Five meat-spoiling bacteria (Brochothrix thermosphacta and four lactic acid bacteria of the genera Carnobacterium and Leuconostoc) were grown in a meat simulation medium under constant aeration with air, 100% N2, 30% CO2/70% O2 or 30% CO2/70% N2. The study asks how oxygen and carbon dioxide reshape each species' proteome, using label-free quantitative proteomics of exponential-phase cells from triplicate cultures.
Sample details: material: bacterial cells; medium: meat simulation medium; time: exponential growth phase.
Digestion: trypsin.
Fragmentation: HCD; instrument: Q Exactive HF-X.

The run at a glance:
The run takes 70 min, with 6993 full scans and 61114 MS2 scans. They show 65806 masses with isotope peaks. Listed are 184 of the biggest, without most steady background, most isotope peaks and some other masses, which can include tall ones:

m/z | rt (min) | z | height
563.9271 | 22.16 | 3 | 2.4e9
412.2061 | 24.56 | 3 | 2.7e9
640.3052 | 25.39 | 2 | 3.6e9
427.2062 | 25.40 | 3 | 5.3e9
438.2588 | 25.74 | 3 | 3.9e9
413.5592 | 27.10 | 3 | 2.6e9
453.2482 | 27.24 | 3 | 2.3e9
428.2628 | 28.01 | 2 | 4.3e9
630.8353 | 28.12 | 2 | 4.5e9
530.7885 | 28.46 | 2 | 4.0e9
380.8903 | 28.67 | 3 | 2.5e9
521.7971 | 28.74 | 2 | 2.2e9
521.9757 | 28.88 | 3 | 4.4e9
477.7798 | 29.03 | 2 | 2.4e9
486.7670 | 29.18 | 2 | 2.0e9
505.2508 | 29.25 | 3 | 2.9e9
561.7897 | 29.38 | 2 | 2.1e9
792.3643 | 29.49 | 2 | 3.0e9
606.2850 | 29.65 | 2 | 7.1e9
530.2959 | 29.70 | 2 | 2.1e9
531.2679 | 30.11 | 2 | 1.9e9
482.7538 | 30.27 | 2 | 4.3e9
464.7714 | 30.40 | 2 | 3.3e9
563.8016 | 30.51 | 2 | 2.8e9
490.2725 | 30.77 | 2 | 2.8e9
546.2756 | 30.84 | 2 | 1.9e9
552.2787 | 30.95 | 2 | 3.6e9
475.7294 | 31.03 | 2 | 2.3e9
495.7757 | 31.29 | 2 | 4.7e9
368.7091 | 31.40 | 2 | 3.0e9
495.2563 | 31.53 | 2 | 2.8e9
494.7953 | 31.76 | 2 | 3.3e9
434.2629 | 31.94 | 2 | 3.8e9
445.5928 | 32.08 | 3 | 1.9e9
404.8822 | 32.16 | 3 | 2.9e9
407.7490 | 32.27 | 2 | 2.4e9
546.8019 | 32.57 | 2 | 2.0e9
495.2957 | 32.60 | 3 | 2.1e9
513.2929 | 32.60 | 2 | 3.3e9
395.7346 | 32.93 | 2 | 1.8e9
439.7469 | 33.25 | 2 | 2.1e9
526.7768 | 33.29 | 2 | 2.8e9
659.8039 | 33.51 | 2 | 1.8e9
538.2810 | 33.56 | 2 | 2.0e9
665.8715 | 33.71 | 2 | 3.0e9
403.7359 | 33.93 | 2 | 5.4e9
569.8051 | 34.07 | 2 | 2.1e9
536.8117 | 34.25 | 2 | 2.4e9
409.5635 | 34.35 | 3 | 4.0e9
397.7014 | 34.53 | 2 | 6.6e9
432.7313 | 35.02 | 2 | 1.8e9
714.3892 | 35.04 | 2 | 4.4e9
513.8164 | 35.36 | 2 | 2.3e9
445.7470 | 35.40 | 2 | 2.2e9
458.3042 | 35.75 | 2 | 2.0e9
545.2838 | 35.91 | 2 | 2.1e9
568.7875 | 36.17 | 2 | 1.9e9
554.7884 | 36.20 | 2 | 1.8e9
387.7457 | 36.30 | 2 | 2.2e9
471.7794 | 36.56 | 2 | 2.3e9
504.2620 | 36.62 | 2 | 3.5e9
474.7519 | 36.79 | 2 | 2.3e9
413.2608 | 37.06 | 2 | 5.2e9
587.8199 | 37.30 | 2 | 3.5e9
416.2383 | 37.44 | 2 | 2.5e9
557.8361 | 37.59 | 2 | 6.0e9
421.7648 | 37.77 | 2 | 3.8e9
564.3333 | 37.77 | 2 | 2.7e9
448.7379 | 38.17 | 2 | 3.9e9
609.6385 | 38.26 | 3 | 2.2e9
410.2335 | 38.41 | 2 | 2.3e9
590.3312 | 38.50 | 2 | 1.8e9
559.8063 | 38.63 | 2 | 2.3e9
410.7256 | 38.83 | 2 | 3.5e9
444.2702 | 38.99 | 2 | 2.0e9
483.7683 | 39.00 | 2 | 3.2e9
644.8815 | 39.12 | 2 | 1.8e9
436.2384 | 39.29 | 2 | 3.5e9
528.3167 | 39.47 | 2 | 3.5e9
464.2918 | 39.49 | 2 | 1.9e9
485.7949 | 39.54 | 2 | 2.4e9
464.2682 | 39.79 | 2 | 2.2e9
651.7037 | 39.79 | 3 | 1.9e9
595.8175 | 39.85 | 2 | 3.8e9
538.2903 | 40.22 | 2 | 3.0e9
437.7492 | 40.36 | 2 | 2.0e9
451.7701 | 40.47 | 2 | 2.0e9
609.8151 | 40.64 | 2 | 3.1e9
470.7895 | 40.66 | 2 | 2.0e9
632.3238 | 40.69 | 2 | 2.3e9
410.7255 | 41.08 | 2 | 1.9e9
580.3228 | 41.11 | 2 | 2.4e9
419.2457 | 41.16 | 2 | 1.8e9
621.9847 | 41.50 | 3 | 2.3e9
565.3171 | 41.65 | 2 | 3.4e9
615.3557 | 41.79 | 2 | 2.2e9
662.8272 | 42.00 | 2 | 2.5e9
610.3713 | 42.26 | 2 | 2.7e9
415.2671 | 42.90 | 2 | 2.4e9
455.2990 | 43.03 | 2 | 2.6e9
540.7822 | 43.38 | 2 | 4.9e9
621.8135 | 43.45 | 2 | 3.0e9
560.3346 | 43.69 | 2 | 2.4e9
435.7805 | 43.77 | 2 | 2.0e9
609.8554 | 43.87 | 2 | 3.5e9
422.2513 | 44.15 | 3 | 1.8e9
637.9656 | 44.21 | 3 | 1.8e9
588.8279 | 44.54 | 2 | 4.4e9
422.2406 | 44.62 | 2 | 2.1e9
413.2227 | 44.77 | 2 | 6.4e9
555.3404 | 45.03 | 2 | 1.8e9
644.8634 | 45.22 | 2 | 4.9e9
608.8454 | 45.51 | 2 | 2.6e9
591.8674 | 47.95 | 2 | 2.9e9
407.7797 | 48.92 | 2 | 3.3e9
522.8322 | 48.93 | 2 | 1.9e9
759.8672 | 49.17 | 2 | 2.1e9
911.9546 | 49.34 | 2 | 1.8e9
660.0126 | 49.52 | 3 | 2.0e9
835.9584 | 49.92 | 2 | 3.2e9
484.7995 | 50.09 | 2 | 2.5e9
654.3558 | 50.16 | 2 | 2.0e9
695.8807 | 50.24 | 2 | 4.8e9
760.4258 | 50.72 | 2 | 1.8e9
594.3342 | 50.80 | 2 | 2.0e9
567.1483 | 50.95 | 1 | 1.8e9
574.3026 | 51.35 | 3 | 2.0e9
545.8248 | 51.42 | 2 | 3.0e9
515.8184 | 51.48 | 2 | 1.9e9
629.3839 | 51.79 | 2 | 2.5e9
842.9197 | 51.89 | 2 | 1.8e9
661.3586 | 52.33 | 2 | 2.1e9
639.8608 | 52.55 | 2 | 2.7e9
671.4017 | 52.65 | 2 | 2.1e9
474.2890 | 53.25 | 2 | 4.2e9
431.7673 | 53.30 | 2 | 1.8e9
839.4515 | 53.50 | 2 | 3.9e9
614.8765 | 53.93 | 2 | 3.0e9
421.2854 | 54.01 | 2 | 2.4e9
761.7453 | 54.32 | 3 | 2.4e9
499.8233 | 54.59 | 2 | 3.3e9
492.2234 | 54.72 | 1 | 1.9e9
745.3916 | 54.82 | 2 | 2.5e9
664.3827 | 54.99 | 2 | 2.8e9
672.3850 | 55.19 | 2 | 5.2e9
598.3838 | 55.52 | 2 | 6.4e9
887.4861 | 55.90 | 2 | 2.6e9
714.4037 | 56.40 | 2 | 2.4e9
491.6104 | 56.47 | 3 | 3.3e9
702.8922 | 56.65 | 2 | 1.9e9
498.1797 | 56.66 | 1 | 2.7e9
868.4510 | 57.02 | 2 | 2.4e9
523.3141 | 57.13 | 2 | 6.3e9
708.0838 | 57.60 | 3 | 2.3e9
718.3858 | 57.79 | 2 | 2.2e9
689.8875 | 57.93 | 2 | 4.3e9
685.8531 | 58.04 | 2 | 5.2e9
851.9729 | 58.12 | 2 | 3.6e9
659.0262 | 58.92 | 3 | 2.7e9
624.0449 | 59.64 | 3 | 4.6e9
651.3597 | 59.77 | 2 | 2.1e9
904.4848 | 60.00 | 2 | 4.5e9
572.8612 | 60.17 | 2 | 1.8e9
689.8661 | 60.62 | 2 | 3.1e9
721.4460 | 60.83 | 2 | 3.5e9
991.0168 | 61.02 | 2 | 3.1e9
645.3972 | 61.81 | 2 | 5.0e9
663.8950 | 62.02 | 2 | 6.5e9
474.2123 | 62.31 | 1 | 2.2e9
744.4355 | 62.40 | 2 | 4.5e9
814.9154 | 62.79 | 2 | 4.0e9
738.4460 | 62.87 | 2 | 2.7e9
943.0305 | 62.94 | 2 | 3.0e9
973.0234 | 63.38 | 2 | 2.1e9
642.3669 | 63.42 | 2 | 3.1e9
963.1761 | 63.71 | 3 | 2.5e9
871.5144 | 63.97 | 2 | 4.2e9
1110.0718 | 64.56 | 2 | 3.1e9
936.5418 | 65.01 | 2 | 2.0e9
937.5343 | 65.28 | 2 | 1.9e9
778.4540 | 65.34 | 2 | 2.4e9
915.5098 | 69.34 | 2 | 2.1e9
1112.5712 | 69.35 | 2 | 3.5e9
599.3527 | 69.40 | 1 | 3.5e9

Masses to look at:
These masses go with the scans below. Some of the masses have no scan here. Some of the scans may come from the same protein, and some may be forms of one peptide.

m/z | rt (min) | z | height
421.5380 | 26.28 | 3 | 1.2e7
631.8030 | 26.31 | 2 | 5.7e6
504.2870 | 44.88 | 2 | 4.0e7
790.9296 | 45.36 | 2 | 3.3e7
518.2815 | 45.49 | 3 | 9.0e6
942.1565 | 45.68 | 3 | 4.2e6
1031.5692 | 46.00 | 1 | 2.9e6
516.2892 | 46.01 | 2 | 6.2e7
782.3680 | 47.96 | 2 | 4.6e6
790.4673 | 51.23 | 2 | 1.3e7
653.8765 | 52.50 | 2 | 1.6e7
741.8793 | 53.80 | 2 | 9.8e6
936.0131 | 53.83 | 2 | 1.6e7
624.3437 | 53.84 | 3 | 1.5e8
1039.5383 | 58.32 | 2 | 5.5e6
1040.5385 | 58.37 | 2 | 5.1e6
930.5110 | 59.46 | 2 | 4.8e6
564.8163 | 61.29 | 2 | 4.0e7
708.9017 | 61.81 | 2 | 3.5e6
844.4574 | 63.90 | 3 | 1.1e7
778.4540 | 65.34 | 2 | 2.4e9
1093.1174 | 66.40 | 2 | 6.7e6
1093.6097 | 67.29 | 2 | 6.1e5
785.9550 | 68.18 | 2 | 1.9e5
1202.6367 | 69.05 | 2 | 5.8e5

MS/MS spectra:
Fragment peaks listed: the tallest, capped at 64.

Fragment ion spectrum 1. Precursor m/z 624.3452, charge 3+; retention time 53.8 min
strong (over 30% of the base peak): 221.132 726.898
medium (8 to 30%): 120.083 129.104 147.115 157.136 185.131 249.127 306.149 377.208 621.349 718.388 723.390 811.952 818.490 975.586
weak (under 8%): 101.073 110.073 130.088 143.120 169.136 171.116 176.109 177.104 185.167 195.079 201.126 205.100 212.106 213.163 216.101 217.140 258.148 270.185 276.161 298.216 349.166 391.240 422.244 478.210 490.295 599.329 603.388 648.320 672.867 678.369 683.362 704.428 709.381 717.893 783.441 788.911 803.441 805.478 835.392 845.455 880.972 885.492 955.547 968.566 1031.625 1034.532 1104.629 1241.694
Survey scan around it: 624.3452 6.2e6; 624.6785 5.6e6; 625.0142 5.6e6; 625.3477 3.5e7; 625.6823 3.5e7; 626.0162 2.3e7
ID: TFGIPNHEGLTTLLTEK
Certainty: confident
Source protein: Tyrosine-protein kinase CpsD (CKN69_01920, A0A2R7ZYZ3)
Identified fragments: 110.07 immonium H, 120.08 immonium F, 129.10 y_1-H2O, 130.09 y_1-NH3, 143.12 GI-CO internal, 147.12 y_1, 171.12 GI internal, 177.10 FG-CO internal, 205.10 FG internal, 212.11 PN internal, 221.13 a_2, 249.13 b_2, 258.15 y_2-H2O, 276.16 y_2, 306.15 b_3, 349.17 PNH internal, 377.21 y_3, 478.21 PNHE internal, 490.30 y_4, 621.35 y_11++, 648.32 PNHEGL internal, 678.37 y_12++, 704.43 y_6, 717.89 y_13-H2O++, 718.39 y_13-NH3++, 726.90 y_13++, 783.44 y_14++, 803.44 y_15-NH3++, 805.48 y_7, 811.95 y_15++, 885.49 y_16++, 975.59 y_9, 1104.63 y_10, 1241.69 y_11

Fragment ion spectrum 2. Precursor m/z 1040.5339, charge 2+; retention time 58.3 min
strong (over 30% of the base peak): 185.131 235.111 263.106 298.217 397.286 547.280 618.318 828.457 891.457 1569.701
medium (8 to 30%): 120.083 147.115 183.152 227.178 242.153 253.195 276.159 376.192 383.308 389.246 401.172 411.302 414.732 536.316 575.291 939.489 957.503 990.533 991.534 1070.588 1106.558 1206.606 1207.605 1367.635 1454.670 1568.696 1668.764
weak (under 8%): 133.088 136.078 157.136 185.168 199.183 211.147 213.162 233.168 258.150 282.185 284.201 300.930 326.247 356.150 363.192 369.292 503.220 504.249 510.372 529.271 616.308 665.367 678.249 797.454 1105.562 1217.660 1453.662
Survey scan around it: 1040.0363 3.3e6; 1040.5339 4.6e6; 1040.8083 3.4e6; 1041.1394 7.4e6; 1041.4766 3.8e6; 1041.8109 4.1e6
ID: IALLVDSC(+57.02)TDVPEEFIEK selected as M+2
Certainty: confident
Source protein: DegV family protein (CKN69_08590, A0A5F0MEI5)
Identified fragments: 120.08 immonium F, 147.12 y_1, 157.14 a_2, 185.13 b_2, 258.15 y_2-H2O, 276.16 y_2, 298.22 b_3, 326.25 LLV internal, 356.15 PEE internal, 383.31 a_4, 389.25 y_3, 397.29 ALLV internal, 411.30 b_4, 503.22 PEEF internal, 510.37 b_5, 536.32 y_4, 616.31 PEEFI internal, 665.37 y_5, 891.46 y_7, 990.53 y_8, 991.53 y_8 M+1, 1105.56 y_9, 1106.56 y_9 M+1, 1206.61 y_10, 1207.61 y_10 M+1, 1453.66 y_12, 1454.67 y_12 M+1, 1568.70 y_13, 1569.70 y_13 M+1

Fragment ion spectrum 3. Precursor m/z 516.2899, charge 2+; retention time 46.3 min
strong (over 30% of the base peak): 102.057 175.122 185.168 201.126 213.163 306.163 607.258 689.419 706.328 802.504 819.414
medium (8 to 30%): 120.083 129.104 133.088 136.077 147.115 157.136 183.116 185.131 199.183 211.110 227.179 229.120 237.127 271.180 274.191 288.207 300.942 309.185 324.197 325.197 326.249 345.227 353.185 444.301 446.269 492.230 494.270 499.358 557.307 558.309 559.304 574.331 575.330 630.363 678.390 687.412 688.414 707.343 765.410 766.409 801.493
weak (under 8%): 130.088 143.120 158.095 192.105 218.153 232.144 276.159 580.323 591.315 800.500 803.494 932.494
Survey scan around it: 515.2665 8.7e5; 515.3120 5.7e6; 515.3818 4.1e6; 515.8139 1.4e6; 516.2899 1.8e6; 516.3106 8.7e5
ID: VLLVDADMR
Certainty: confident
Source protein: Tyrosine-protein kinase CpsD (CKN69_01920, A0A2R7ZYZ3)
Identified fragments: 158.10 y_1-NH3, 175.12 y_1, 185.17 a_2, 213.16 b_2, 306.16 y_2, 326.25 b_3, 492.23 y_4, 607.26 y_5, 706.33 y_6, 819.41 y_7, 932.49 y_8

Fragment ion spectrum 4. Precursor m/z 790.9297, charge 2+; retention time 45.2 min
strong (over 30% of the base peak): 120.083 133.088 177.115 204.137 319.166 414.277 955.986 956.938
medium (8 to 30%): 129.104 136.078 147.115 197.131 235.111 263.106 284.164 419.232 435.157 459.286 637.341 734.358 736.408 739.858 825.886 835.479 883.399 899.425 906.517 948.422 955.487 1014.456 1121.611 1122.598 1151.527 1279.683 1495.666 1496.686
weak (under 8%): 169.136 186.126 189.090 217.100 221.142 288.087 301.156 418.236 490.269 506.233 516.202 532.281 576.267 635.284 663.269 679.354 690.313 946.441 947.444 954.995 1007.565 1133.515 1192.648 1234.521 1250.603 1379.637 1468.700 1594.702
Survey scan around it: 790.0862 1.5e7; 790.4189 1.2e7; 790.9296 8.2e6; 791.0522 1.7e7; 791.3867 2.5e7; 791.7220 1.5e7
ID: STISANTAVVFASQGK
Certainty: confident
Source protein: Tyrosine-protein kinase CpsD (CKN69_01920, A0A2R7ZYZ3)
Identified fragments: 120.08 immonium F, 129.10 y_1-H2O, 147.12 y_1, 186.13 y_2-H2O, 189.09 b_2, 204.14 y_2, 284.16 b_3-H2O, 419.23 y_4, 490.27 y_5, 637.34 y_6, 736.41 y_7, 835.48 y_8, 906.52 y_9, 1007.57 y_10, 1121.61 y_11, 1192.65 y_12, 1279.68 y_13

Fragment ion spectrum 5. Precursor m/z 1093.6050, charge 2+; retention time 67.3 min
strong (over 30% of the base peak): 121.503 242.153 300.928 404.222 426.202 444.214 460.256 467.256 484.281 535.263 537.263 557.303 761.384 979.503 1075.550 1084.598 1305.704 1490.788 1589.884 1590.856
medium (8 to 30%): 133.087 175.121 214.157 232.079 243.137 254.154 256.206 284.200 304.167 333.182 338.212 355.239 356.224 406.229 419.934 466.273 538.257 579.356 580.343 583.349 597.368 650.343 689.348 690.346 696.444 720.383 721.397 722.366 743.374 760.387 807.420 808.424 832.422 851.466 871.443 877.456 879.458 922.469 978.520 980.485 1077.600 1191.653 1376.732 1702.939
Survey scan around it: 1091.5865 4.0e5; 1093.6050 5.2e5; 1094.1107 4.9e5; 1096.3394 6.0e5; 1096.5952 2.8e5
ID: QLLEIVNANVIGTVFN(+0.98)GVER
Certainty: confident
Source protein: Tyrosine-protein kinase CpsD (CKN69_01920, A0A2R7ZYZ3)
Identified fragments: 175.12 y_1, 214.16 a_2, 242.15 b_2, 304.17 y_2, 338.21 b_3-NH3, 355.24 b_3, 356.22 LLE internal, 460.26 y_4, 466.27 b_4-H2O, 467.26 b_4-NH3, 484.28 b_4, 579.36 b_5-H2O, 580.34 b_5-NH3, 597.37 b_5, 696.44 b_6, 722.37 y_6, 922.47 y_8, 979.50 y_9, 1075.55 y_10-NH3, 1077.60 b_10-NH3, 1084.60 prec-H2O++, 1191.65 y_11, 1305.70 y_12, 1376.73 y_13, 1490.79 y_14, 1702.94 y_16

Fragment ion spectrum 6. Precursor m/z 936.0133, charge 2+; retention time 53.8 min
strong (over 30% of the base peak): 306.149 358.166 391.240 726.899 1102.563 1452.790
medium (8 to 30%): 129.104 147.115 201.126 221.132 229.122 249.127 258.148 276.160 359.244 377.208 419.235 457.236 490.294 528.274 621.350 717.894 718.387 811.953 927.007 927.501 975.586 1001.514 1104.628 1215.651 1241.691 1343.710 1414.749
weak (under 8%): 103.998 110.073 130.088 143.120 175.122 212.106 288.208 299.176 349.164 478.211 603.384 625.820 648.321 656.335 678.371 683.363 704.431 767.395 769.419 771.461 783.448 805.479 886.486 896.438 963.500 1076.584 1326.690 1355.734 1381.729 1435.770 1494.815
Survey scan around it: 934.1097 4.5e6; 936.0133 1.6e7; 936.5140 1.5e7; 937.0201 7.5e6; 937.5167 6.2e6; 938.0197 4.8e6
The same neutral mass as scan 1, at another charge and at about the same time. Recurring here: scan 1's y_9, y_10, y_11, y_11++, y_12++, y_13++, y_14++ and y_15++.
ID: TFGIPNHEGLTTLLTEK
Certainty: confident
Source protein: Tyrosine-protein kinase CpsD (CKN69_01920, A0A2R7ZYZ3)
Identified fragments: 110.07 immonium H, 129.10 y_1-H2O, 130.09 y_1-NH3, 147.12 y_1, 212.11 PN internal, 221.13 a_2, 249.13 b_2, 258.15 y_2-H2O, 276.16 y_2, 306.15 b_3, 349.16 PNH internal, 377.21 y_3, 391.24 a_4, 419.24 b_4, 478.21 PNHE internal, 490.29 y_4, 603.38 y_5, 621.35 y_11++, 625.82 b_12-H2O++, 648.32 PNHEGL internal, 678.37 y_12++, 704.43 y_6, 717.89 y_13-H2O++, 718.39 y_13-NH3++, 726.90 y_13++, 767.40 b_7, 783.45 y_14++, 805.48 y_7, 811.95 y_15++, 896.44 b_8, 927.01 prec-H2O++, 927.50 prec-NH3++, 975.59 y_9, 1104.63 y_10, 1241.69 y_11, 1355.73 y_12, 1381.73 b_13, 1435.77 y_13-NH3, 1452.79 y_13, 1494.82 b_14
Apparently also in the isolation window: DLEVAQLTDDNANIALR, charge 2, m/z 935.99; its peaks: 175.12 y_1, 229.12 b_2, 288.21 y_2, 358.17 b_3, 359.24 y_3, 457.24 b_4, 528.27 b_5, 656.34 b_6, 769.42 b_7, 771.46 y_7, 886.49 y_8, 1001.51 y_9, 1102.56 y_10, 1215.65 y_11, 1343.71 y_12, 1414.75 y_13

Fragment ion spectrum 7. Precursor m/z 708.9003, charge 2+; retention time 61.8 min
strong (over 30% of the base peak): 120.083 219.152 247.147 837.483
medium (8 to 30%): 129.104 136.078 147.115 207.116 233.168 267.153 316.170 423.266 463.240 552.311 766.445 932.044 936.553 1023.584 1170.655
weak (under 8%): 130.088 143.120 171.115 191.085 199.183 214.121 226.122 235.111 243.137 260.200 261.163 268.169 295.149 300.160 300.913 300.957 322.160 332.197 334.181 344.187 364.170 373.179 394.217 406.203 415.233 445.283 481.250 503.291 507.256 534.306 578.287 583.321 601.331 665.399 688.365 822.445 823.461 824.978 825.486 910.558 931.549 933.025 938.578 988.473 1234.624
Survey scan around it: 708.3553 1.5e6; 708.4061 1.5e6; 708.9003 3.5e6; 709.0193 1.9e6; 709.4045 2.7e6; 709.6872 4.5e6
ID: VFFSVATLEYLK
Certainty: confident
Source protein: DegV family protein (CKN69_08590, A0A5F0MEI5)
Identified fragments: 120.08 immonium F, 129.10 y_1-H2O, 130.09 y_1-NH3, 136.08 immonium Y, 143.12 VA-CO internal, 147.12 y_1, 171.12 VA internal, 207.12 FS-CO internal, 219.15 a_2, 235.11 FS internal, 243.14 LE internal, 247.15 b_2, 260.20 y_2, 267.15 FF-CO internal, 295.15 FF internal, 316.17 FSV-H2O internal, 334.18 FSV internal, 344.19 TLE internal, 394.22 b_3, 406.20 LEY internal, 423.27 y_3, 463.24 b_4-H2O, 481.25 b_4, 503.29 y_9-H2O++, 507.26 TLEY internal, 552.31 y_4, 665.40 y_5, 766.45 y_6, 837.48 y_7, 936.55 y_8, 1023.58 y_9, 1170.66 y_10

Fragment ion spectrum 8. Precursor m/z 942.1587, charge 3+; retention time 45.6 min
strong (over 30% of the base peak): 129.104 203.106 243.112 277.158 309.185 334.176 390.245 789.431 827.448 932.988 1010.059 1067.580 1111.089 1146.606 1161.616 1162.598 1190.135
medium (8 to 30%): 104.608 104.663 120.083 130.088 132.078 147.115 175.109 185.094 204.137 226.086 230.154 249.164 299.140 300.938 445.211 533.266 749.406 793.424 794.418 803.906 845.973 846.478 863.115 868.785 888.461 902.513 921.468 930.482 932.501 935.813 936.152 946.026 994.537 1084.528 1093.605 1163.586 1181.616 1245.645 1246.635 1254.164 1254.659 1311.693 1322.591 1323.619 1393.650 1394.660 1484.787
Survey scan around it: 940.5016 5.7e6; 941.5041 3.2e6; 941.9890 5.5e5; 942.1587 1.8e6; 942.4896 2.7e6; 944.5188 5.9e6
ID: TTNQGTSN(+0.98)GASLITTTKPNSVVAEQFR selected as M+1
Certainty: fairly confident
Source protein: Tyrosine-protein kinase CpsD (CKN69_01920, A0A2R7ZYZ3)
Identified fragments: 120.08 immonium F, 175.11 a_2, 185.09 b_2-H2O, 203.11 b_2, 299.14 b_3-H2O, 445.21 b_4, 749.41 y_6, 789.43 y_14++, 845.97 y_15++, 846.48 y_15++ M+1, 902.51 y_16++, 935.81 prec-H2O+++, 936.15 prec-NH3+++, 946.03 y_17++, 1010.06 y_19++, 1067.58 y_20++, 1111.09 y_21++, 1146.61 y_10, 1161.62 y_22++, 1181.62 y_23-NH3++, 1190.14 y_23++, 1245.65 y_24-NH3++, 1254.16 y_24++, 1254.66 y_24++ M+1

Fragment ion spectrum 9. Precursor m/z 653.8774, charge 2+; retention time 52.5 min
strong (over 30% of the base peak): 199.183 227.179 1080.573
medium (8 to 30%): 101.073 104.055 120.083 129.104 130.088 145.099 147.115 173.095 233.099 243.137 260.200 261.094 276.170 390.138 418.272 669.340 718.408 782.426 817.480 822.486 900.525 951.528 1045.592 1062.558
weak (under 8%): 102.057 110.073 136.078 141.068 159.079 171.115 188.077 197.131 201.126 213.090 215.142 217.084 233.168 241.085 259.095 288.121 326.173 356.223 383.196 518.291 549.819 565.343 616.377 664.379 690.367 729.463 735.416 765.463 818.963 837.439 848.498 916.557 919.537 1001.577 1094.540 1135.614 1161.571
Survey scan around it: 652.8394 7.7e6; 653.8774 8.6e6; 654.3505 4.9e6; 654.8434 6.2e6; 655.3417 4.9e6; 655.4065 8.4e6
ID: LIEEGLSFSAIK
Certainty: confident
Source protein: DegV family protein (CKN69_08590, A0A5F0MEI5)
Identified fragments: 102.06 immonium E, 120.08 immonium F, 129.10 y_1-H2O, 130.09 y_1-NH3, 141.07 SA-H2O internal, 147.12 y_1, 159.08 SA internal, 171.12 GL internal, 199.18 a_2, 201.13 LS internal, 215.14 IE-CO internal, 227.18 b_2, 241.09 EE-H2O internal, 243.14 IE internal, 259.10 EE internal, 260.20 y_2, 356.22 b_3, 418.27 y_4, 565.34 y_5, 765.46 y_7, 822.49 y_8, 951.53 y_9, 1062.56 y_10-H2O, 1080.57 y_10

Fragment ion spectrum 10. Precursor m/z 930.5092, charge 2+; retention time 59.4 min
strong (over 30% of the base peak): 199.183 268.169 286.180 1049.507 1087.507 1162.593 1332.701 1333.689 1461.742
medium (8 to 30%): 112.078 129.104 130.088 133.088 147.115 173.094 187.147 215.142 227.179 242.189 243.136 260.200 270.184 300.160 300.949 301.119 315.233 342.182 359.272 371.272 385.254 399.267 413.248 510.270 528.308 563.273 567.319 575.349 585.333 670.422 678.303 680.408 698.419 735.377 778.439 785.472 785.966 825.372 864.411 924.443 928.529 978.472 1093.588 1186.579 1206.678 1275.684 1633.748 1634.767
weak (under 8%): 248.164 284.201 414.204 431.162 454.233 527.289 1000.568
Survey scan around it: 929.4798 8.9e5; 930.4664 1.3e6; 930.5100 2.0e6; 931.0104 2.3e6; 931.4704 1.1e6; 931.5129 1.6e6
ID: ATLIEGLIANEC(+57.02)SEVIK
Certainty: confident
Source protein: Hydrolase (CKN69_07760, A0A7Z8D002)
Identified fragments: 129.10 y_1-H2O, 130.09 y_1-NH3, 147.12 y_1, 173.09 b_2, 187.15 TL-CO internal, 215.14 TL internal, 242.19 y_2-H2O, 243.14 IE internal, 260.20 y_2, 268.17 b_3-H2O, 286.18 b_3, 300.16 IEG internal, 359.27 y_3, 371.27 a_4, 399.27 b_4, 413.25 LIEG internal, 528.31 b_5, 567.32 b_6-H2O, 575.35 y_5, 585.33 b_6, 670.42 a_7, 680.41 b_7-H2O, 698.42 b_7, 735.38 y_6, 978.47 y_8, 1049.51 y_9, 1162.59 y_10, 1275.68 y_11, 1332.70 y_12, 1461.74 y_13
Apparently also in the isolation window: IIGNEFVYVFDDEATK, charge 2, m/z 930.47; its peaks: 227.18 b_2, 248.16 y_2, 284.20 b_3, 527.29 b_5, 563.27 y_5, 678.30 y_6, 825.37 y_7, 924.44 y_8, 1087.51 y_9, 1186.58 y_10

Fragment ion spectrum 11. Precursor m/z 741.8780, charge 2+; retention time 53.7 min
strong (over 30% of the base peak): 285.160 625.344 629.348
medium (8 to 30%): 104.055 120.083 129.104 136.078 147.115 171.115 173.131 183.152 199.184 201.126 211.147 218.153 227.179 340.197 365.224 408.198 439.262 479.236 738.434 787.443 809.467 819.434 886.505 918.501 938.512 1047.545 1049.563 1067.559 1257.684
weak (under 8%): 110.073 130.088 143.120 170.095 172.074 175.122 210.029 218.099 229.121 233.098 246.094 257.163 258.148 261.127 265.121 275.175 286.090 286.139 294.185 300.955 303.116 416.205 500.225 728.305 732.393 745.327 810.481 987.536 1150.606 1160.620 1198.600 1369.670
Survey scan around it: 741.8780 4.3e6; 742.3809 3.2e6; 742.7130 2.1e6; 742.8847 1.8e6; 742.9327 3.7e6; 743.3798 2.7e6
ID: IGNMEEAIPYFAK
Certainty: confident
Source protein: Hydrolase (CKN69_07760, A0A7Z8D002)
Identified fragments: 104.06 immonium M, 120.08 immonium F, 129.10 y_1-H2O, 130.09 y_1-NH3, 136.08 immonium Y, 143.12 a_2, 147.12 y_1, 171.12 b_2, 172.07 GN internal, 183.15 IP-CO internal, 201.13 y_2-NH3, 211.15 IP internal, 218.10 NM-CO internal, 218.15 y_2, 246.09 NM internal, 257.16 a_3, 261.13 PY internal, 285.16 b_3, 303.12 GNM internal, 365.22 y_3, 408.20 PYF internal, 416.21 b_4, 479.24 PYFA internal, 625.34 y_5, 728.31 b_7-NH3, 738.43 y_6, 745.33 b_7, 809.47 y_7, 938.51 y_8, 1067.56 y_9, 1198.60 y_10, 1369.67 y_12

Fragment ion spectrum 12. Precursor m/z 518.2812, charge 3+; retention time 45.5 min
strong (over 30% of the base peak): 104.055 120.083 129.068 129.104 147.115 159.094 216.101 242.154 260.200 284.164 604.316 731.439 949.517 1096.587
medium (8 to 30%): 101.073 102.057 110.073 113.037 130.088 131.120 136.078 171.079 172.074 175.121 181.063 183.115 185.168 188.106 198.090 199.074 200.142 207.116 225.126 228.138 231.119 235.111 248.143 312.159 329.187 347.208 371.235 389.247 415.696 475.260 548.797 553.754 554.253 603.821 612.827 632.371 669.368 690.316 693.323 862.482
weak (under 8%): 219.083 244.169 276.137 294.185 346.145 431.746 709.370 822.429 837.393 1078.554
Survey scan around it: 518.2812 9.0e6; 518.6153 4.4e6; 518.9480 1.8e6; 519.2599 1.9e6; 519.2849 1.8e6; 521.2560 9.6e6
ID: TNIQFSMVDKELK
Certainty: confident
Source protein: Tyrosine-protein kinase CpsD (CKN69_01920, A0A2R7ZYZ3)
Identified fragments: 101.07 immonium Q, 102.06 immonium E, 104.06 immonium M, 120.08 immonium F, 129.10 y_1-H2O, 130.09 y_1-NH3, 147.12 y_1, 188.11 a_2, 198.09 b_2-H2O, 199.07 b_2-NH3, 200.14 NI-CO internal, 207.12 FS-CO internal, 216.10 b_2, 219.08 SM internal, 228.14 NI internal, 231.12 MV internal, 235.11 FS internal, 242.15 IQ internal, 248.14 QF-CO internal, 260.20 y_2, 276.14 QF internal, 312.16 b_3-NH3, 329.19 b_3, 371.24 y_3-H2O, 389.25 y_3, 431.75 y_7++, 475.26 y_8++, 548.80 y_9++, 603.82 y_10-H2O++, 604.32 b_5, 612.83 y_10++, 632.37 y_5, 669.37 y_11++, 731.44 y_6, 862.48 y_7, 949.52 y_8, 1096.59 y_9

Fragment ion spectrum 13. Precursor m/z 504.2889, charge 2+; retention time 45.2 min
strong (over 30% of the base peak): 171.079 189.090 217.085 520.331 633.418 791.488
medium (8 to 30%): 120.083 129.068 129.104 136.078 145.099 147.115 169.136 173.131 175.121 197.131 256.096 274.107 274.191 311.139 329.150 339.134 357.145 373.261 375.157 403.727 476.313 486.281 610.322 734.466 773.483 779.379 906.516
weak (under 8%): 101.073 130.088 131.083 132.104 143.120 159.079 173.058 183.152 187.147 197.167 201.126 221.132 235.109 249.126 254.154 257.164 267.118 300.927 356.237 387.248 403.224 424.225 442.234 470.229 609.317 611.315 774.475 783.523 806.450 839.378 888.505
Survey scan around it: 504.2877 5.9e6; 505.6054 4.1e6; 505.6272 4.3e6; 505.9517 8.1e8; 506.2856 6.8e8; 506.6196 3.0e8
ID: TDGTIFVVR
Certainty: confident
Source protein: Tyrosine-protein kinase CpsD (CKN69_01920, A0A2R7ZYZ3)
Identified fragments: 120.08 immonium F, 131.08 GT-CO internal, 159.08 GT internal, 173.06 DG internal, 175.12 y_1, 189.09 a_2, 217.09 b_2, 256.10 b_3-H2O, 257.16 y_2-NH3, 274.11 b_3, 274.19 y_2, 356.24 y_3-NH3, 357.15 b_4-H2O, 373.26 y_3, 375.16 b_4, 470.23 b_5-H2O, 520.33 y_4, 633.42 y_5, 734.47 y_6, 773.48 y_7-H2O, 791.49 y_7, 888.51 y_8-H2O, 906.52 y_8

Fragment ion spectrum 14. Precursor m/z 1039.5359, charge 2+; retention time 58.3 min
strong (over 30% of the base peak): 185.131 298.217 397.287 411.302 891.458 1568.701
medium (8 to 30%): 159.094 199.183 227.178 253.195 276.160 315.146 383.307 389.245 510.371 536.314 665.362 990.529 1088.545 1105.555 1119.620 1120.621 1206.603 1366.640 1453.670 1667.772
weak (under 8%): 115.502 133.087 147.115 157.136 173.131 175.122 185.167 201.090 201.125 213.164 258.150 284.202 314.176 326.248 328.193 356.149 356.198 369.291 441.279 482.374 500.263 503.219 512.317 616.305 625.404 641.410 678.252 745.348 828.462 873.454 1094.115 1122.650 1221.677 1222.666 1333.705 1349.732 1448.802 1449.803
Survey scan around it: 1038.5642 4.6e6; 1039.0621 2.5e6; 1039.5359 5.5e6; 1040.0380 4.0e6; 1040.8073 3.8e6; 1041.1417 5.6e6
ID: IALLVDSC(+57.02)TDVPEEFIEK
Certainty: confident
Source protein: DegV family protein (CKN69_08590, A0A5F0MEI5)
Identified fragments: 147.12 y_1, 157.14 a_2, 185.13 b_2, 185.17 LV-CO internal, 199.18 LL-CO internal, 213.16 LV internal, 227.18 LL internal, 258.15 y_2-H2O, 276.16 y_2, 298.22 b_3, 326.25 LLV internal, 328.19 LVD internal, 356.15 PEE internal, 383.31 a_4, 389.25 y_3, 397.29 ALLV internal, 411.30 b_4, 441.28 LLVD internal, 482.37 a_5, 503.22 PEEF internal, 510.37 b_5, 536.31 y_4, 616.31 PEEFI internal, 625.40 b_6, 665.36 y_5, 745.35 PEEFIE internal, 873.45 y_7-H2O, 891.46 y_7, 990.53 y_8, 1088.55 b_10, 1105.56 y_9, 1206.60 y_10, 1366.64 y_11, 1453.67 y_12, 1568.70 y_13, 1667.77 y_14

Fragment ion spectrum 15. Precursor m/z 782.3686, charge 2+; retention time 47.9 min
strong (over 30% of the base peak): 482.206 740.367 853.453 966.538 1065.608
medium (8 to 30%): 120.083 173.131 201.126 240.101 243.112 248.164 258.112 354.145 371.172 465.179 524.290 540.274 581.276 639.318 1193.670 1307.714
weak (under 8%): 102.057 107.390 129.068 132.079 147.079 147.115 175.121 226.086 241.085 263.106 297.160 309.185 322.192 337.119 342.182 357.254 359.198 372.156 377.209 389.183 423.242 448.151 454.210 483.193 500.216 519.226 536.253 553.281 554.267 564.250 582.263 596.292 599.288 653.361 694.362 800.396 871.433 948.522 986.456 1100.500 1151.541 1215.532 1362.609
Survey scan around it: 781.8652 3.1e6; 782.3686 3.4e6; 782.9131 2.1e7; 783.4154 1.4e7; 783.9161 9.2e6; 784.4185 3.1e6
ID: not identified

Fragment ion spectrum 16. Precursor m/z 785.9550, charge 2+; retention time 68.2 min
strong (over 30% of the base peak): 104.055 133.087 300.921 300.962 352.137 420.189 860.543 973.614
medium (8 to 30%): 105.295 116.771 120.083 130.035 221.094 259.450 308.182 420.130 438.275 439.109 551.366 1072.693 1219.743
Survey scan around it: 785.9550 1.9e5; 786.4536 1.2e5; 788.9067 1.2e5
ID: YGMFVIPLNIIYK
Certainty: fairly confident
Source protein: DegV family protein (CKN69_08590, A0A5F0MEI5)
Identified fragments: 104.06 immonium M, 120.08 immonium F, 221.09 b_2, 352.14 b_3, 438.28 IPLN internal, 860.54 y_7, 973.61 y_8, 1072.69 y_9, 1219.74 y_10

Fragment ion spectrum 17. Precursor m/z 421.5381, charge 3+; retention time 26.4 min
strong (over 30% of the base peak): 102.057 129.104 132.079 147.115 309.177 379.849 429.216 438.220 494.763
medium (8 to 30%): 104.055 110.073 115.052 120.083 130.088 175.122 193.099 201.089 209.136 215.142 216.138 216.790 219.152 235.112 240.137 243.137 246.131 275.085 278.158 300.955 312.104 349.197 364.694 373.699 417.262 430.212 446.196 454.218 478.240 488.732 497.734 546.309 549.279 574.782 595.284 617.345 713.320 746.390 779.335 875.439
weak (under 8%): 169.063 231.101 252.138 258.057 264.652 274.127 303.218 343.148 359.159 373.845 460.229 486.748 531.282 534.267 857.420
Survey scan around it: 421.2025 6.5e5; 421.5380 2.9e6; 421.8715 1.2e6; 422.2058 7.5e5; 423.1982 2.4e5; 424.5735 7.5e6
ID: NC(+57.02)LEEAENKR
Certainty: confident
Source protein: Hydrolase (CKN69_07760, A0A7Z8D002)
Identified fragments: 102.06 immonium E, 175.12 y_1, 201.09 EA internal, 209.14 y_3++, 215.14 LE-CO internal, 243.14 LE internal, 246.13 C(+57.02)L-CO internal, 258.06 b_2-NH3, 264.65 y_4-H2O++, 274.13 C(+57.02)L internal, 275.09 b_2, 303.22 y_2, 309.18 y_5++, 364.69 y_6-H2O++, 373.70 y_6++, 417.26 y_3, 429.22 y_7-H2O++, 438.22 y_7++, 494.76 y_8++, 546.31 y_4, 574.78 y_9++, 617.35 y_5, 746.39 y_6, 857.42 y_7-H2O, 875.44 y_7

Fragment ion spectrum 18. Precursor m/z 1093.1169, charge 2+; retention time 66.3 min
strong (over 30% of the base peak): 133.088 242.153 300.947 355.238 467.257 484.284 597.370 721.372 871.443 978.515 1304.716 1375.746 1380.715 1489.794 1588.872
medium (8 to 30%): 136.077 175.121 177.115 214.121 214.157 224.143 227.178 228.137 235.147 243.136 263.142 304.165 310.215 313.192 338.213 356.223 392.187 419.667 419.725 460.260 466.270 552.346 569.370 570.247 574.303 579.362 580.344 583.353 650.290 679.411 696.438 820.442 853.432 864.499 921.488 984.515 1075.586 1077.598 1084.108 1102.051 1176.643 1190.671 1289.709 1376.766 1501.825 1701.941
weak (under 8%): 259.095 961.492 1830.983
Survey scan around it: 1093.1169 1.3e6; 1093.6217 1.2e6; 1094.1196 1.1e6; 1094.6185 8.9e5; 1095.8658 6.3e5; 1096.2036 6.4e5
Compared with scan 5, this peptide measures about 0.98 Da lighter. Recurring here: scan 5's b_2, b_3, b_4, b_5, b_6, y_1, y_2 and y_4. Shifted by that mass: scan 5's y_8 to 921.49, y_9 to 978.52, y_11 to 1190.67, y_12 to 1304.72, y_13 to 1375.75.
ID: QLLEIVNANVIGTVFNGVER
Certainty: confident
Source protein: Tyrosine-protein kinase CpsD (CKN69_01920, A0A2R7ZYZ3)
Identified fragments: 175.12 y_1, 214.12 VN internal, 214.16 a_2, 224.14 b_2-H2O, 227.18 LL internal, 242.15 b_2, 243.14 LE internal, 304.17 y_2, 338.21 b_3-NH3, 355.24 b_3, 356.22 LLE internal, 460.26 y_4, 466.27 b_4-H2O, 467.26 b_4-NH3, 484.28 b_4, 569.37 a_5, 574.30 y_5, 579.36 b_5-H2O, 580.34 b_5-NH3, 597.37 b_5, 679.41 b_6-NH3, 696.44 b_6, 721.37 y_6, 820.44 y_7, 864.50 b_8-NH3, 921.49 y_8, 961.49 y_9-NH3, 978.52 y_9, 1077.60 b_10-NH3, 1084.11 prec-H2O++, 1190.67 y_11, 1304.72 y_12, 1375.75 y_13, 1489.79 y_14, 1588.87 y_15, 1701.94 y_16, 1830.98 y_17

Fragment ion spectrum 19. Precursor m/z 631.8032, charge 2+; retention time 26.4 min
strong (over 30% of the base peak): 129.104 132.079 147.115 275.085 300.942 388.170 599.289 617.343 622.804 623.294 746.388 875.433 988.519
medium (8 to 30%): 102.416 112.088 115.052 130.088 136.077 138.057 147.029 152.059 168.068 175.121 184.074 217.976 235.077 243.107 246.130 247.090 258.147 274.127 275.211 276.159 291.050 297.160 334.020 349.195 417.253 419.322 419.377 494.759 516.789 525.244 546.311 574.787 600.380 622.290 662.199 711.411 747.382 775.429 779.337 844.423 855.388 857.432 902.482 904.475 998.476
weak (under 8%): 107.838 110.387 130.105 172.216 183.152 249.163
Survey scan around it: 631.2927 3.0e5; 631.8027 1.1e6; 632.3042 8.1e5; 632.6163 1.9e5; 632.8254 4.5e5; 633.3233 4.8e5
Same neutral mass as scan 17, at another charge and at about the same time. Shared peaks include scan 17's b_2, y_1, y_4, y_5, y_6, y_7 and y_8++.
ID: NC(+57.02)LEEAENKR
Certainty: confident
Source protein: Hydrolase (CKN69_07760, A0A7Z8D002)
Identified fragments: 112.09 immonium R-NH3, 175.12 y_1, 247.09 a_2, 275.09 b_2, 388.17 b_3, 494.76 y_8++, 546.31 y_4, 617.34 y_5, 623.29 prec-NH3++, 746.39 y_6, 875.43 y_7, 988.52 y_8

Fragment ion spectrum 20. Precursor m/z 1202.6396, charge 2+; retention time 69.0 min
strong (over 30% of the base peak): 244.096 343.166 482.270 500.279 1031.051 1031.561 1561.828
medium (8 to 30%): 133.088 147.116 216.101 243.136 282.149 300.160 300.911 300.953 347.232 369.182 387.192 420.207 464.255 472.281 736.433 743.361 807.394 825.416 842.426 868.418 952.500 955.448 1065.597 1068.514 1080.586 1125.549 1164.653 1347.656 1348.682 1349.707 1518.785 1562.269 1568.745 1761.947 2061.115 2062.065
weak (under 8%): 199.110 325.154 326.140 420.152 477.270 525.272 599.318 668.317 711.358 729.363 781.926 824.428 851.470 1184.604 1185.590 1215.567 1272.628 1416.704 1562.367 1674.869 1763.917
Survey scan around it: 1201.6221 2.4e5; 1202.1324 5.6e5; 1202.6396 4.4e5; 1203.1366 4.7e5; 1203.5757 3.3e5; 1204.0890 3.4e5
ID: NEVPTTSLPDGQVITDIFESIK selected as M+1
Certainty: confident
Source protein: DegV family protein (CKN69_08590, A0A5F0MEI5)
Identified fragments: 147.12 y_1, 199.11 PT internal, 216.10 a_2, 244.10 b_2, 282.15 PTT-H2O internal, 300.16 PTT internal, 325.15 b_3-H2O, 326.14 b_3-NH3, 343.17 b_3, 347.23 y_3, 387.19 PTTS internal, 500.28 PTTSL internal, 729.36 b_7, 736.43 y_6, 824.43 b_8-H2O, 825.42 b_8-NH3, 842.43 b_8, 851.47 y_7, 952.50 y_8, 1031.05 y_19++, 1031.56 y_19++ M+1, 1065.60 y_9, 1080.59 y_20++, 1164.65 y_10, 1561.83 y_14, 1761.95 y_16, 1763.92 b_17-NH3, 2061.12 y_19

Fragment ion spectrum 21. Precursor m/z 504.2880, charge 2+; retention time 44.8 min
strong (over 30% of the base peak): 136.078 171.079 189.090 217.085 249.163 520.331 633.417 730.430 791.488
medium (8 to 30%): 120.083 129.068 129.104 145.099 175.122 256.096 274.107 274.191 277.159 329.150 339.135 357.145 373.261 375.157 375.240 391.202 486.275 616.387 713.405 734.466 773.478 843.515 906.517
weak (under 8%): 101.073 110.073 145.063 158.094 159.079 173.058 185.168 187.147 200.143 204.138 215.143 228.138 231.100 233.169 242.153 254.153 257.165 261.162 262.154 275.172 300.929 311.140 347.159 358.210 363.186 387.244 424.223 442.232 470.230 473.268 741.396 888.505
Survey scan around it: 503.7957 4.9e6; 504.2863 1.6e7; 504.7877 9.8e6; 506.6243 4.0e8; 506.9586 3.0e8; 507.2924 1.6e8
Same precursor as scan 13 and at about the same time. The peaks in common include scan 13's y_1, y_2, y_3, y_4, y_5, y_6, y_7 and y_8.
ID: TDGTIFVVR
Certainty: confident
Source protein: Tyrosine-protein kinase CpsD (CKN69_01920, A0A2R7ZYZ3)
Identified fragments: 120.08 immonium F, 145.06 DG-CO internal, 158.09 y_1-NH3, 159.08 GT internal, 173.06 DG internal, 175.12 y_1, 187.15 TI-CO internal, 189.09 a_2, 215.14 TI internal, 217.09 b_2, 233.17 IF-CO internal, 256.10 b_3-H2O, 257.17 y_2-NH3, 261.16 IF internal, 274.11 b_3, 274.19 y_2, 347.16 a_4, 357.15 b_4-H2O, 373.26 y_3, 375.16 b_4, 387.24 y_7-H2O++, 470.23 b_5-H2O, 520.33 y_4, 616.39 y_5-NH3, 633.42 y_5, 734.47 y_6, 773.48 y_7-H2O, 791.49 y_7, 888.51 y_8-H2O, 906.52 y_8

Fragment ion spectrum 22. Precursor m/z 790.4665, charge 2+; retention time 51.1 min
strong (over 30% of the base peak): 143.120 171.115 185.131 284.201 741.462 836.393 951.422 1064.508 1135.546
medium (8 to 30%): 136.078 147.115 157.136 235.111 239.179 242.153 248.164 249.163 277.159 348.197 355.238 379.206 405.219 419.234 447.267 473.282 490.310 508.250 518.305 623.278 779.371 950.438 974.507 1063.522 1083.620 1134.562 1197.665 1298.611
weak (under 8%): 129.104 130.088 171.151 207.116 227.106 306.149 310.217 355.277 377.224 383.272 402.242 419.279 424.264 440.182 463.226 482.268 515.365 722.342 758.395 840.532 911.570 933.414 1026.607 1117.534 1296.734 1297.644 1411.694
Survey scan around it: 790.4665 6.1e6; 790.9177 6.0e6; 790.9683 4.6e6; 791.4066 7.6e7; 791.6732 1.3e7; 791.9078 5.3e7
ID: LAVVNGDAVPEAAIIK
Certainty: confident
Source protein: DegV family protein (CKN69_08590, A0A5F0MEI5)
Identified fragments: 129.10 y_1-H2O, 130.09 y_1-NH3, 147.12 y_1, 157.14 a_2, 185.13 b_2, 284.20 b_3, 355.28 y_3-H2O, 383.27 b_4, 482.27 PEAAI internal, 515.37 y_5, 741.46 y_7, 840.53 y_8, 911.57 y_9, 1026.61 y_10, 1083.62 y_11, 1197.67 y_12, 1296.73 y_13

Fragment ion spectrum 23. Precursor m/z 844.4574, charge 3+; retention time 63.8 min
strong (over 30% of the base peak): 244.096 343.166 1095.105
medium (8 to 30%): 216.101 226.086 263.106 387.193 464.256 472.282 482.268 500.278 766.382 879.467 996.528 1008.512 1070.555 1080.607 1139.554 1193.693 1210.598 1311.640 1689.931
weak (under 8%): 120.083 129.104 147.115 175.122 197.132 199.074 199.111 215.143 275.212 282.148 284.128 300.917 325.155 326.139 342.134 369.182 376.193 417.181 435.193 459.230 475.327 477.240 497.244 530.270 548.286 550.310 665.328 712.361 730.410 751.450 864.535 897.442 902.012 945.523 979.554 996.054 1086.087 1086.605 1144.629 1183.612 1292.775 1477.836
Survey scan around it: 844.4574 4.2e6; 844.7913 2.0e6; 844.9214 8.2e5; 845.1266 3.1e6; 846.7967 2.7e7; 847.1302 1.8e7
ID: NEVPTTSLPDGQVITDIFESIKK
Certainty: confident
Source protein: DegV family protein (CKN69_08590, A0A5F0MEI5)
Identified fragments: 120.08 immonium F, 129.10 y_1-H2O, 147.12 y_1, 197.13 VP internal, 199.11 PT internal, 215.14 IT internal, 216.10 a_2, 226.09 b_2-H2O, 244.10 b_2, 275.21 y_2, 325.16 b_3-H2O, 326.14 b_3-NH3, 343.17 b_3, 376.19 DIF internal, 387.19 PTTS internal, 475.33 y_4, 477.24 TDIF internal, 497.24 PDGQV internal, 500.28 PTTSL internal, 751.45 y_6, 864.54 y_7, 902.01 y_16++, 945.52 y_17++, 979.55 y_8, 996.05 y_18++, 1080.61 y_9, 1086.09 y_20-H2O++, 1095.11 y_20++, 1144.63 y_21++, 1193.69 y_10, 1292.78 y_11, 1477.84 y_13, 1689.93 y_15

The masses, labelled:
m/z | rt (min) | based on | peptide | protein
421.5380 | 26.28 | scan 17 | NC(+57.02)LEEAENKR | Hydrolase (A0A7Z8D002)
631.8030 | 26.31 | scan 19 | NC(+57.02)LEEAENKR | Hydrolase (A0A7Z8D002)
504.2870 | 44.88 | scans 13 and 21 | TDGTIFVVR | Tyrosine-protein kinase CpsD (A0A2R7ZYZ3)
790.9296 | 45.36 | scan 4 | STISANTAVVFASQGK | Tyrosine-protein kinase CpsD (A0A2R7ZYZ3)
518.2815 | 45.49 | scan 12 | TNIQFSMVDKELK | Tyrosine-protein kinase CpsD (A0A2R7ZYZ3)
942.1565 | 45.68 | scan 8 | TTNQGTSN(+0.98)GASLITTTKPNSVVAEQFR selected as M+1 | Tyrosine-protein kinase CpsD (A0A2R7ZYZ3)
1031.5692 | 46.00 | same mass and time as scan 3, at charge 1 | VLLVDADMR | Tyrosine-protein kinase CpsD (A0A2R7ZYZ3)
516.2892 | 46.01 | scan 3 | VLLVDADMR | Tyrosine-protein kinase CpsD (A0A2R7ZYZ3)
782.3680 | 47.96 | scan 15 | unknown | -
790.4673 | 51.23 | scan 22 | LAVVNGDAVPEAAIIK | DegV family protein (A0A5F0MEI5)
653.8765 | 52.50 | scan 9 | LIEEGLSFSAIK | DegV family protein (A0A5F0MEI5)
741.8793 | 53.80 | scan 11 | IGNMEEAIPYFAK | Hydrolase (A0A7Z8D002)
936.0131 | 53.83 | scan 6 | TFGIPNHEGLTTLLTEK | Tyrosine-protein kinase CpsD (A0A2R7ZYZ3)
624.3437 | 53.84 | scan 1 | TFGIPNHEGLTTLLTEK | Tyrosine-protein kinase CpsD (A0A2R7ZYZ3)
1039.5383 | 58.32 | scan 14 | IALLVDSC(+57.02)TDVPEEFIEK | DegV family protein (A0A5F0MEI5)
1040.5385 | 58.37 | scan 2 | IALLVDSC(+57.02)TDVPEEFIEK selected as M+2 | DegV family protein (A0A5F0MEI5)
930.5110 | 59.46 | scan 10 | ATLIEGLIANEC(+57.02)SEVIK | Hydrolase (A0A7Z8D002)
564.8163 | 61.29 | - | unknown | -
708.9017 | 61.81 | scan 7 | VFFSVATLEYLK | DegV family protein (A0A5F0MEI5)
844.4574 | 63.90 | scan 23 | NEVPTTSLPDGQVITDIFESIKK | DegV family protein (A0A5F0MEI5)
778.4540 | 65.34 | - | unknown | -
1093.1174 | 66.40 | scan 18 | QLLEIVNANVIGTVFNGVER | Tyrosine-protein kinase CpsD (A0A2R7ZYZ3)
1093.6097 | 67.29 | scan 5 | QLLEIVNANVIGTVFN(+0.98)GVER | Tyrosine-protein kinase CpsD (A0A2R7ZYZ3)
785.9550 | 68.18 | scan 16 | YGMFVIPLNIIYK | DegV family protein (A0A5F0MEI5)
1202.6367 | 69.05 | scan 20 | NEVPTTSLPDGQVITDIFESIK selected as M+1 | DegV family protein (A0A5F0MEI5)

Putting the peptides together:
- Scans 1, 3, 4, 5, 6, 8, 12, 13, 18 and 21: 7 peptides of Tyrosine-protein kinase CpsD (CKN69_01920, A0A2R7ZYZ3). These scans cover residues 7-33, 37-49, 63-78, 80-88, 95-111, 182-190 and 204-223 of its 239 residues.
- Scans 2, 7, 9, 14, 16, 20, 22 and 23: 7 peptides of DegV family protein (CKN69_08590, A0A5F0MEI5). These scans cover residues 6-36, 57-79, 135-146, 158-169 and 231-246 of its 285 residues.
- Scans 10, 11, 17 and 19: 3 peptides of Hydrolase (CKN69_07760, A0A7Z8D002). These scans cover residues 24-36, 123-132 and 191-207 of its 318 residues.